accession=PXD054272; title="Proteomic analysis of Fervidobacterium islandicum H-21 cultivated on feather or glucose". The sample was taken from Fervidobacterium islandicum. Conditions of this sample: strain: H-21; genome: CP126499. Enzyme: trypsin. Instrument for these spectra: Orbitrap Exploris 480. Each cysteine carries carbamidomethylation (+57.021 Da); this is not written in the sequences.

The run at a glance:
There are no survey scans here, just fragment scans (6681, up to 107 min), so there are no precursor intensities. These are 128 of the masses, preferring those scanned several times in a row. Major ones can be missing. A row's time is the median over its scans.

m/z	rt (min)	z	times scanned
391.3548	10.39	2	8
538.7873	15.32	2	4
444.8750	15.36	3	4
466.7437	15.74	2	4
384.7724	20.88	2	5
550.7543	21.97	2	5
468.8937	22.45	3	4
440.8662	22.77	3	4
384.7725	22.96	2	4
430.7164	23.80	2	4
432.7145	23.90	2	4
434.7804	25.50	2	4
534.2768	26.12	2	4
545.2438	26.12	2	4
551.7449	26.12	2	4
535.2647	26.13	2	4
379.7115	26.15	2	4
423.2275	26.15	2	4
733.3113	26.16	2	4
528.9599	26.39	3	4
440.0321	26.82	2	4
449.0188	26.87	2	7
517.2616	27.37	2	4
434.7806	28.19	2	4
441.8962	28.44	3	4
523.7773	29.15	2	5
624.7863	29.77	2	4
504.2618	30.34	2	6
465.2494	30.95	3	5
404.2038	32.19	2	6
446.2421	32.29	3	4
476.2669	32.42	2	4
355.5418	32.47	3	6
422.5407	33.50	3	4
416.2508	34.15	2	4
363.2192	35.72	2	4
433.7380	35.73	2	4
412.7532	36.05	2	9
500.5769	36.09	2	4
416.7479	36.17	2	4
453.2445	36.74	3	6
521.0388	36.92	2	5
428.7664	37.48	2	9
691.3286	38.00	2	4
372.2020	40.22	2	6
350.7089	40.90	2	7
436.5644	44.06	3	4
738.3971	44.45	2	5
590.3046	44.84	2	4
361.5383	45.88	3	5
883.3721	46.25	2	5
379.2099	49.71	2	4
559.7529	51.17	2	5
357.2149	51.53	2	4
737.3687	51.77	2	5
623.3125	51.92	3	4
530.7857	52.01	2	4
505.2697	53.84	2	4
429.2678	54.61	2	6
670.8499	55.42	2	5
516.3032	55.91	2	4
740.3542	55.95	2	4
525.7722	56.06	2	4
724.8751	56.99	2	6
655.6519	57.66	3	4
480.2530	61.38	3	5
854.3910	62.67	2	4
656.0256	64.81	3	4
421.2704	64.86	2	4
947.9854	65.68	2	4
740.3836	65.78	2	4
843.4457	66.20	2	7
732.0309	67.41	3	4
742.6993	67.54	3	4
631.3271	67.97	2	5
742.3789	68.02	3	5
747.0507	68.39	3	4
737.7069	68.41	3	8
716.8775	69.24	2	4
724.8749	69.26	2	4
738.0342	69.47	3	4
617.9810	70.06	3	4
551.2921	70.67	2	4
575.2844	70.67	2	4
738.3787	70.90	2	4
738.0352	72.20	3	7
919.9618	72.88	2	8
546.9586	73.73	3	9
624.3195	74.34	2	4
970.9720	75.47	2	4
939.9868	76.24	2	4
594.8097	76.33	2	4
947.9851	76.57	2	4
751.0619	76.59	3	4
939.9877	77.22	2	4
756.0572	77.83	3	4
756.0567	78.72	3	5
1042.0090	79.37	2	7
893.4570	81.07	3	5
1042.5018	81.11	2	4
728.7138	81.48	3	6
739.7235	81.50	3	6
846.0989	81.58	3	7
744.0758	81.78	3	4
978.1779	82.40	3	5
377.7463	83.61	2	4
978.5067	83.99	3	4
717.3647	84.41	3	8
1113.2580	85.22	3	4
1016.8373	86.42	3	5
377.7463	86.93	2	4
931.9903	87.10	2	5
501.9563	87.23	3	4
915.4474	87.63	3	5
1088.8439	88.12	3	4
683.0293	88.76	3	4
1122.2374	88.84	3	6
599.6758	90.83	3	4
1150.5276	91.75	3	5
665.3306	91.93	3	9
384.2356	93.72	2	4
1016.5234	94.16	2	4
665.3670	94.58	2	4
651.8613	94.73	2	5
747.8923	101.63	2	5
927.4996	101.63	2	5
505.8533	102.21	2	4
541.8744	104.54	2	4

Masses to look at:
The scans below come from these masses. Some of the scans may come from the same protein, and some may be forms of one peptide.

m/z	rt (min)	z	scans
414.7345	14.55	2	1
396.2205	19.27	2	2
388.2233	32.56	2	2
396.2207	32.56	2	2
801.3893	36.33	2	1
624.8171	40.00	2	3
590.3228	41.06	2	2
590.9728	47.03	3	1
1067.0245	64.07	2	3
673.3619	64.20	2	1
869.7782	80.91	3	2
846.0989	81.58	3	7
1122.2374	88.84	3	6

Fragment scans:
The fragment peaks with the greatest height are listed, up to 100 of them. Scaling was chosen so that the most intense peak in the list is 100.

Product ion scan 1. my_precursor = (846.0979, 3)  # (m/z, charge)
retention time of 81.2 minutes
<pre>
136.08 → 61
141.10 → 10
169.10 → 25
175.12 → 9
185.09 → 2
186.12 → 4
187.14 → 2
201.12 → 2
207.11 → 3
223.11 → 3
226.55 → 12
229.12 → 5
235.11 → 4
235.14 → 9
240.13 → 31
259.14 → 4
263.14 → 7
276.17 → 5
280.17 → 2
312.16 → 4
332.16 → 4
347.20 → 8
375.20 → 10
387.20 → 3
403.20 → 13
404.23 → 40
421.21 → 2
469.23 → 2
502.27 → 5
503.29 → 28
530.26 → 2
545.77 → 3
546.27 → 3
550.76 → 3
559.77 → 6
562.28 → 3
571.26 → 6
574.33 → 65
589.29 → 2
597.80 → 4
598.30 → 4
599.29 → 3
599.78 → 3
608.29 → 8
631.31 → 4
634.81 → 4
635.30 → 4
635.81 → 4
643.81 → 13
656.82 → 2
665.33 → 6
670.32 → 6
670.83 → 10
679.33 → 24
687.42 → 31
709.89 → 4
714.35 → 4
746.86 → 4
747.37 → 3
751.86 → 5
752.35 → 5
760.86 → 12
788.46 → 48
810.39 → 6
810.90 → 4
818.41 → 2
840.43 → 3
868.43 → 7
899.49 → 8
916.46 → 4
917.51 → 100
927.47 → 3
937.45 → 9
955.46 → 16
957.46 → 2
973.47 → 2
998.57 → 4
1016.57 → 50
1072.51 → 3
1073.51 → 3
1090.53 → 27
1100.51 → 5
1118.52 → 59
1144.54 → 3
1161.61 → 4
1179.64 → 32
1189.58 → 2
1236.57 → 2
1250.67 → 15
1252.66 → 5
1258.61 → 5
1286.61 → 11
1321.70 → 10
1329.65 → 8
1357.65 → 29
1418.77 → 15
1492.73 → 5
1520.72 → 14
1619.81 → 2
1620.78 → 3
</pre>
Ranked matches:
1. GNENRPSLSYPAAYVETIAVGATR - 99%
Source protein: S8 family serine peptidase (NA23_05775, A0AAI8CLQ9)
Peak annotations: [(136.08, "Imm-Y"), (141.10, "int(PA-CO)"), (169.10, "int(PA)"), (175.12, "y1"), (185.09, "int(PS)"), (201.12, "int(SL)"), (207.11, "int(AY-CO)"), (229.12, "int(VE)"), (235.11, "int(AY)"), (235.14, "int(YV-CO)"), (240.13, "int(PAA)"), (259.14, "y2-NH3"), (263.14, "int(YV)"), (276.17, "y2"), (332.16, "int(YPA)"), (347.20, "y3"), (387.20, "y4-NH3"), (403.20, "int(YPAA)"), (404.23, "y4"), (469.23, "b9-H2O²⁺"), (502.27, "int(PAAYV)"), (503.29, "y5"), (550.76, "b10-H2O²⁺"), (559.77, "b10²⁺"), (571.26, "b5"), (574.33, "y6"), (599.29, "b11-H2O²⁺"), (599.78, "b11-NH3²⁺"), (608.29, "b11²⁺"), (631.31, "int(PAAYVE)"), (634.81, "b12-H2O²⁺"), (635.30, "b12-NH3²⁺"), (643.81, "b12²⁺"), (670.32, "b13-H2O²⁺"), (670.83, "b13-H2O²⁺ 13C"), (679.33, "b13²⁺"), (687.42, "y7"), (709.89, "y14²⁺"), (751.86, "b14-H2O²⁺"), (752.35, "b14-NH3²⁺"), (760.86, "b14²⁺"), (788.46, "y8"), (840.43, "a8"), (868.43, "b8"), (899.49, "y9-H2O"), (917.51, "y9"), (927.47, "a9"), (937.45, "b9-H2O"), (955.46, "b9"), (973.47, "b18-NH3²⁺"), (998.57, "y10-H2O"), (1016.57, "y10"), (1090.53, "a10"), (1100.51, "b10-H2O"), (1118.52, "b10"), (1179.64, "y11"), (1250.67, "y12"), (1258.61, "a12"), (1286.61, "b12"), (1321.70, "y13"), (1357.65, "b13"), (1418.77, "y14"), (1520.72, "b14")]

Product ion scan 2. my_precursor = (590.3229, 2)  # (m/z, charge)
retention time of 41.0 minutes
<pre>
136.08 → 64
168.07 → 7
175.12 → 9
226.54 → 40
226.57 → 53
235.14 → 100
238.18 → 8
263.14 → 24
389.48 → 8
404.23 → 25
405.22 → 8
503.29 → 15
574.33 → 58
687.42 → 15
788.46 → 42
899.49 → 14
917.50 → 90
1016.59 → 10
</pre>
Relative to scan 1, this peptide measures about 1356.64 Da lighter. Shared peaks include that scan's y1, y4, y5, y6, y7, y8, y9 and y10.
Ranked matches:
1. YVETIAVGATR - 99%
Source protein: S8 family serine peptidase (NA23_05775, A0AAI8CLQ9)
Peak annotations: [(136.08, "Imm-Y"), (175.12, "y1"), (235.14, "a2"), (263.14, "b2"), (404.23, "y4"), (503.29, "y5"), (574.33, "y6"), (687.42, "y7"), (788.46, "y8"), (899.49, "y9-H2O"), (917.50, "y9"), (1016.59, "y10")]

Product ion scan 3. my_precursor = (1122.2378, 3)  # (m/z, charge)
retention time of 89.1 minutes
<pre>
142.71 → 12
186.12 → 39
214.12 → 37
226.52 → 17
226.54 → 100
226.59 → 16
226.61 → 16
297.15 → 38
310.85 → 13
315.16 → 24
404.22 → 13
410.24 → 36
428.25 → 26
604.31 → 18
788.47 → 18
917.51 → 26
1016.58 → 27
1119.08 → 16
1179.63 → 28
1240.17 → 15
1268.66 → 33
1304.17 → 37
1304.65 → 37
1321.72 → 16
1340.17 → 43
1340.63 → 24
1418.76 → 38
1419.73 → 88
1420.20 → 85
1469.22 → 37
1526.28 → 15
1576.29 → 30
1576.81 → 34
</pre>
Relative to scan 1, this peptide measures about 828.42 Da heavier. The peaks in common include that scan's y4, y8, y9, y10, y11, y13 and y14.
Ranked matches:
1. NVTLVCAAGNENRPSLSYPAAYVETIAVGATR - 90%
Source protein: S8 family serine peptidase (NA23_05775, A0AAI8CLQ9)
Peak annotations: [(186.12, "a2"), (214.12, "b2"), (297.15, "b3-H2O"), (315.16, "b3"), (404.22, "y4"), (410.24, "b4-H2O"), (428.25, "b4"), (788.47, "y8"), (917.51, "y9"), (1016.58, "y10"), (1179.63, "y11"), (1268.66, "y24²⁺"), (1304.17, "y25²⁺"), (1321.72, "y13"), (1418.76, "y14"), (1469.22, "y28²⁺"), (1576.29, "y30²⁺")]

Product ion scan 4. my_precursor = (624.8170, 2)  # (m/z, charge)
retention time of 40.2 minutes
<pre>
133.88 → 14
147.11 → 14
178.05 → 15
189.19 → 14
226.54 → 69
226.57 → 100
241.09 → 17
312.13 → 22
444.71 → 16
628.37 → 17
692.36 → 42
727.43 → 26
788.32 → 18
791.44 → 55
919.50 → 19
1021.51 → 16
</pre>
Ranked matches:
1. GGSGAQVLM(+15.99)DAVK - 90%
Source protein: S8 family serine peptidase (NA23_05775, A0AAI8CLQ9)
Peak annotations: [(147.11, "y1"), (241.09, "b4-H2O"), (312.13, "b5-H2O"), (628.37, "y6-CH4SO"), (692.36, "y6"), (727.43, "y7-CH4SO"), (791.44, "y7"), (919.50, "y8")]

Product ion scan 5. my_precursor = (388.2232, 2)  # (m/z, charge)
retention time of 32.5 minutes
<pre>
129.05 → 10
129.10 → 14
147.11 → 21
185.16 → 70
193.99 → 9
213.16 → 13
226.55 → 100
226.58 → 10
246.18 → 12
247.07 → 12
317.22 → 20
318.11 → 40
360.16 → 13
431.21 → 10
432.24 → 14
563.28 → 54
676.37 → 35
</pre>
Ranked matches:
1. VLMDAVK - 99%
Source protein: S8 family serine peptidase (NA23_05775, A0AAI8CLQ9)
Peak annotations: [(129.10, "y1-H2O"), (147.11, "y1"), (185.16, "a2"), (213.16, "b2"), (246.18, "y2"), (247.07, "int(MD)"), (317.22, "y3"), (318.11, "int(MDA)"), (360.16, "int(LMD)"), (432.24, "y4"), (563.28, "y5"), (676.37, "y6")]

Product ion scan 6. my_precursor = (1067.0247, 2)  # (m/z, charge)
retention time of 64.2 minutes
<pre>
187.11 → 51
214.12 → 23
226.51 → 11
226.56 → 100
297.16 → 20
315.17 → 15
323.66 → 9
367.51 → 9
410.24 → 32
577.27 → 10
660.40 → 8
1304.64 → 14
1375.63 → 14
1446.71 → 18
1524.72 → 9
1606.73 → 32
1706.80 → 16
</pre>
Relative to scan 3, the neutral mass is about 1231.66 Da lighter. Recurring here: scan 3's b2 and b3. Moved by the same mass: scan 3's y14 to 187.11 (y2 here).
Ranked matches:
1. NVTLVCAAGNENRPSLSYPA - 90%
Source protein: S8 family serine peptidase (NA23_05775, A0AAI8CLQ9)
Peak annotations: [(187.11, "y2"), (214.12, "b2"), (297.16, "b3-H2O"), (315.17, "b3"), (410.24, "b4-H2O"), (1304.64, "y12"), (1446.71, "y14"), (1606.73, "y15")]

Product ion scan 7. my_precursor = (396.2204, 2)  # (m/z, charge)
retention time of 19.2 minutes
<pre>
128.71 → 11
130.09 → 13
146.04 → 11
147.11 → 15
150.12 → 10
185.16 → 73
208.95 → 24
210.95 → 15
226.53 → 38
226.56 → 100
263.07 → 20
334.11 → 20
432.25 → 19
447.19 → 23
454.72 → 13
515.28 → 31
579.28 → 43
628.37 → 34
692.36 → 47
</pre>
Against scan 5, the neutral mass is about 15.99 Da heavier. Recurring here: scan 5's y1 and y4. Shifted by that mass: scan 5's y5 to 579.28, y6 to 692.36.
Ranked matches:
1. VLM(+15.99)DAVK - 99%
Source protein: S8 family serine peptidase (NA23_05775, A0AAI8CLQ9)
Peak annotations: [(130.09, "y1-NH3"), (147.11, "y1"), (185.16, "a2"), (334.11, "int(M(+15.99)DA)"), (432.25, "y4"), (447.19, "int(LM(+15.99)DA)"), (515.28, "y5-CH4SO"), (579.28, "y5"), (628.37, "y6-CH4SO"), (692.36, "y6")]

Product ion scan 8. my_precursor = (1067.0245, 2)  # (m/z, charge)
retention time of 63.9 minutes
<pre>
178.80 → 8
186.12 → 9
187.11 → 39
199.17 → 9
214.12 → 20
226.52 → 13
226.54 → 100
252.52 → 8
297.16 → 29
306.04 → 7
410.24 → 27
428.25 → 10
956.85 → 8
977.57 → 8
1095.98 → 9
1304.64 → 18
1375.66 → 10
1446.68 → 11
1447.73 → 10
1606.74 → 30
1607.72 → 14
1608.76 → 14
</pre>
Same precursor as scan 6 and at about the same time. Recurring here: that scan's b2, y2, y12, y14 and y15.
Ranked matches:
1. NVTLVCAAGNENRPSLSYPA - 90%
Source protein: S8 family serine peptidase (NA23_05775, A0AAI8CLQ9)
Peak annotations: [(186.12, "a2"), (187.11, "y2"), (214.12, "b2"), (297.16, "b3-H2O"), (410.24, "b4-H2O"), (428.25, "b4"), (1304.64, "y12"), (1375.66, "y13"), (1446.68, "y14"), (1606.74, "y15")]

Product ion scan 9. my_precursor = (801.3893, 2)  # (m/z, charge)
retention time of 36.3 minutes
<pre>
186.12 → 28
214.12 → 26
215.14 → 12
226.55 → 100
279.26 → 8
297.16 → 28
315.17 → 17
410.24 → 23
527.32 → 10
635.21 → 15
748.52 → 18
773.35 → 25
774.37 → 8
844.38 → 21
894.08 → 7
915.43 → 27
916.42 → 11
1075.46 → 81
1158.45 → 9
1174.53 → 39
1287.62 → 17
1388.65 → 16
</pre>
Relative to scan 8, the neutral mass is about 531.27 Da lighter. The peaks in common include scan 8's b2. Moved by the same mass: that scan's y12 to 773.35 (y7 here), y13 to 844.38 (y8 here), y14 to 915.43 (y9 here), y15 to 1075.46 (y10 here).
Ranked matches:
1. NVTLVCAAGNENRPS - 99%
Source protein: S8 family serine peptidase (NA23_05775, A0AAI8CLQ9)
Peak annotations: [(186.12, "a2"), (214.12, "b2"), (215.14, "int(TL)"), (297.16, "b3-H2O"), (315.17, "b3"), (410.24, "b4-H2O"), (527.32, "b5"), (773.35, "y7"), (844.38, "y8"), (915.43, "y9"), (1075.46, "y10"), (1174.53, "y11"), (1287.62, "y12"), (1388.65, "y13")]

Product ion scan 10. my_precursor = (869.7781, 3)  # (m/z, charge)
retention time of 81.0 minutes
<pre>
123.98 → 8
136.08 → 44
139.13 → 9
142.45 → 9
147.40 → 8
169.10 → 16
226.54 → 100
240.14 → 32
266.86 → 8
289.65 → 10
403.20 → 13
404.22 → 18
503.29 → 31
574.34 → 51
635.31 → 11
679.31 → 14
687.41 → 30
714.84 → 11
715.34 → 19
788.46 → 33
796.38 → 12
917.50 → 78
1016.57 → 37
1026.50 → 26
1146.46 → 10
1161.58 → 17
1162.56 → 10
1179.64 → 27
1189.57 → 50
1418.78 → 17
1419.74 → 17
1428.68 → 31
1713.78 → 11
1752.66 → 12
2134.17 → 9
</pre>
Against scan 1, the neutral mass is about 71.04 Da heavier. Shared peaks include scan 1's y5, y6, y7, y8, y9, y10, y11 and y14. Shifted by that mass, divided by the ion's charge: that scan's b9 to 1026.50 (b10 here), b10 to 1189.57 (b11 here), b13 to 1428.68 (b14 here), b13²⁺ to 714.84 (b14²⁺ here), b14²⁺ to 796.38 (b15²⁺ here).
Ranked matches:
1. AGNENRPSLSYPAAYVETIAVGATR - 90%
Source protein: S8 family serine peptidase (NA23_05775, A0AAI8CLQ9)
Peak annotations: [(136.08, "Imm-Y"), (169.10, "int(PA)"), (240.14, "int(PAA)"), (403.20, "int(YPAA)"), (404.22, "y4"), (503.29, "y5"), (574.34, "y6"), (635.31, "b12-NH3²⁺"), (687.41, "y7"), (714.84, "b14²⁺"), (788.46, "y8"), (796.38, "b15²⁺"), (917.50, "y9"), (1016.57, "y10"), (1026.50, "b10"), (1179.64, "y11"), (1189.57, "b11"), (1418.78, "y14"), (1428.68, "b14")]

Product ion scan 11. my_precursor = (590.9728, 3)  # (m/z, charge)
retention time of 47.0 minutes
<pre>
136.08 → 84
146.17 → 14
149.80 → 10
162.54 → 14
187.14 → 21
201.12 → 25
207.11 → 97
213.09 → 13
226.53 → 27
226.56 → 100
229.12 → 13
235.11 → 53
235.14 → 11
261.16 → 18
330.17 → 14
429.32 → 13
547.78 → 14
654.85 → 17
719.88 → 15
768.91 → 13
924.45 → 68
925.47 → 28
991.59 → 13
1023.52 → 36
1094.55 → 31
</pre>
Ranked matches:
1. AYVETIAVGATRYDNK - 90%
Source protein: S8 family serine peptidase (NA23_05775, A0AAI8CLQ9)
Peak annotations: [(136.08, "Imm-Y"), (201.12, "int(VE-CO)"), (207.11, "a2"), (229.12, "int(VE)"), (235.11, "b2"), (261.16, "y2"), (330.17, "int(VET)"), (547.78, "y10²⁺"), (654.85, "y12²⁺"), (768.91, "y14²⁺"), (924.45, "y8"), (1023.52, "y9"), (1094.55, "y10")]

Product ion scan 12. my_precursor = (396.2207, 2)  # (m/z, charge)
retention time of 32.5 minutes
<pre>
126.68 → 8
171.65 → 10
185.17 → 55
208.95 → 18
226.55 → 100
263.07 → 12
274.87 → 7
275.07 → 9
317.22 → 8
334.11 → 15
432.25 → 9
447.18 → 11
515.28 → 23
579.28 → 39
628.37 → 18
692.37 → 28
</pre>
The same precursor as scan 7, but 13 min later. Shared peaks include scan 7's y4, y5 and y6.
Ranked matches:
1. VLM(+15.99)DAVK - 99%
Source protein: S8 family serine peptidase (NA23_05775, A0AAI8CLQ9)
Peak annotations: [(185.17, "a2"), (317.22, "y3"), (334.11, "int(M(+15.99)DA)"), (432.25, "y4"), (515.28, "y5-CH4SO"), (579.28, "y5"), (628.37, "y6-CH4SO"), (692.37, "y6")]

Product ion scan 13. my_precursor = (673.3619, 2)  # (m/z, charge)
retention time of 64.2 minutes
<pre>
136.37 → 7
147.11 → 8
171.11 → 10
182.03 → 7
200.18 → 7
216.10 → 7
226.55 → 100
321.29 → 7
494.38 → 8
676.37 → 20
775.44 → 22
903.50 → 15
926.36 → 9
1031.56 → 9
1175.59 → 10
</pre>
Ranked matches:
1. LGGSGAQVLMDAVK - 90%
Source protein: S8 family serine peptidase (NA23_05775, A0AAI8CLQ9)
Peak annotations: [(147.11, "y1"), (171.11, "b2"), (216.10, "int(SGA)"), (676.37, "y6"), (775.44, "y7"), (903.50, "y8"), (1031.56, "y10"), (1175.59, "y12")]

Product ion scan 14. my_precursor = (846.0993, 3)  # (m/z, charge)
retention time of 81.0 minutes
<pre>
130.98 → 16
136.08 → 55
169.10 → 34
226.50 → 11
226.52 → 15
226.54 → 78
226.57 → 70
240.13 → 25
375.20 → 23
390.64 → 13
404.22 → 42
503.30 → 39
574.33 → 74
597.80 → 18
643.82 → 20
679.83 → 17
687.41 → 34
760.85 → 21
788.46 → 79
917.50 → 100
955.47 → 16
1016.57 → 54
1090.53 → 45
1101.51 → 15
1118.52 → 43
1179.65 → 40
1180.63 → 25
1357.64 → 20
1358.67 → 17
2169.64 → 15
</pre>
The same precursor as scan 1 and at about the same time. Shared peaks include that scan's y4, y5, y6, y7, y8, y9, y10 and y11.
Ranked matches:
1. GNENRPSLSYPAAYVETIAVGATR - 90%
Source protein: S8 family serine peptidase (NA23_05775, A0AAI8CLQ9)
Peak annotations: [(136.08, "Imm-Y"), (169.10, "int(PA)"), (240.13, "int(PAA)"), (404.22, "y4"), (503.30, "y5"), (574.33, "y6"), (643.82, "b12²⁺"), (687.41, "y7"), (760.85, "b14²⁺"), (788.46, "y8"), (917.50, "y9"), (955.47, "b9"), (1016.57, "y10"), (1090.53, "a10"), (1101.51, "b10-NH3"), (1118.52, "b10"), (1179.65, "y11"), (1357.64, "b13")]

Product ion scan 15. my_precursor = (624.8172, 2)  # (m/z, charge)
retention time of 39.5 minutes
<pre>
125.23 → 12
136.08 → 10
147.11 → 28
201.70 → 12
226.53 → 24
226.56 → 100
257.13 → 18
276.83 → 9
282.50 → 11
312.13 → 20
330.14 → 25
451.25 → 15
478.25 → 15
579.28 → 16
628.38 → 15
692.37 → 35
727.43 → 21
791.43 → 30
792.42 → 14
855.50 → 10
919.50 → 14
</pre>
The same precursor as scan 4. Recurring here: scan 4's y1, y6, y7 and y8.
Ranked matches:
1. GGSGAQVLM(+15.99)DAVK - 90%
Source protein: S8 family serine peptidase (NA23_05775, A0AAI8CLQ9)
Peak annotations: [(147.11, "y1"), (257.13, "int(GAQ)"), (312.13, "b5-H2O"), (330.14, "b5"), (451.25, "y8-H2O²⁺"), (579.28, "y5"), (692.37, "y6"), (727.43, "y7-CH4SO"), (791.43, "y7"), (855.50, "y8-CH4SO"), (919.50, "y8")]

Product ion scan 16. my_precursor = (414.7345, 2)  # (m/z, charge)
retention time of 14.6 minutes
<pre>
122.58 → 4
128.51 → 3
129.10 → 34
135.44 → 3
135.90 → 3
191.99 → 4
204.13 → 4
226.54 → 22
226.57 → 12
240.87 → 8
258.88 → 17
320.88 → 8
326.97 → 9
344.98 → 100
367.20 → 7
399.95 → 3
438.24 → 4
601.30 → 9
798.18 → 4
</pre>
Ranked matches:
1. VKYAYGK - 90%
Source protein: S8 family serine peptidase (NA23_05775, A0AAI8CLQ9)
Peak annotations: [(129.10, "y1-H2O"), (204.13, "y2"), (367.20, "y3"), (438.24, "y4"), (601.30, "y5")]

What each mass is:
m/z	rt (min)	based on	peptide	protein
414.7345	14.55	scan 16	VKYAYGK	S8 family serine peptidase (A0AAI8CLQ9)
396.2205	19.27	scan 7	VLM(+15.99)DAVK	S8 family serine peptidase (A0AAI8CLQ9)
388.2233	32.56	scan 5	VLMDAVK	S8 family serine peptidase (A0AAI8CLQ9)
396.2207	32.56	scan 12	VLM(+15.99)DAVK	S8 family serine peptidase (A0AAI8CLQ9)
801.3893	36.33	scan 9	NVTLVCAAGNENRPS	S8 family serine peptidase (A0AAI8CLQ9)
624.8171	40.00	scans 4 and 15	GGSGAQVLM(+15.99)DAVK	S8 family serine peptidase (A0AAI8CLQ9)
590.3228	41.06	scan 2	YVETIAVGATR	S8 family serine peptidase (A0AAI8CLQ9)
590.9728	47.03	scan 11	AYVETIAVGATRYDNK	S8 family serine peptidase (A0AAI8CLQ9)
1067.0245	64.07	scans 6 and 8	NVTLVCAAGNENRPSLSYPA	S8 family serine peptidase (A0AAI8CLQ9)
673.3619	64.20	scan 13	LGGSGAQVLMDAVK	S8 family serine peptidase (A0AAI8CLQ9)
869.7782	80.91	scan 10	AGNENRPSLSYPAAYVETIAVGATR	S8 family serine peptidase (A0AAI8CLQ9)
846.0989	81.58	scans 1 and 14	GNENRPSLSYPAAYVETIAVGATR	S8 family serine peptidase (A0AAI8CLQ9)
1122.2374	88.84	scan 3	NVTLVCAAGNENRPSLSYPAAYVETIAVGATR	S8 family serine peptidase (A0AAI8CLQ9)

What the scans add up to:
- Scans 1, 2, 3, 4, 5, 6, 7, 8, 9, 10, 11, 12, 13, 14, 15 and 16: 11 peptides of S8 family serine peptidase (NA23_05775, A0AAI8CLQ9). These scans cover residues 256-310 of its 439 residues.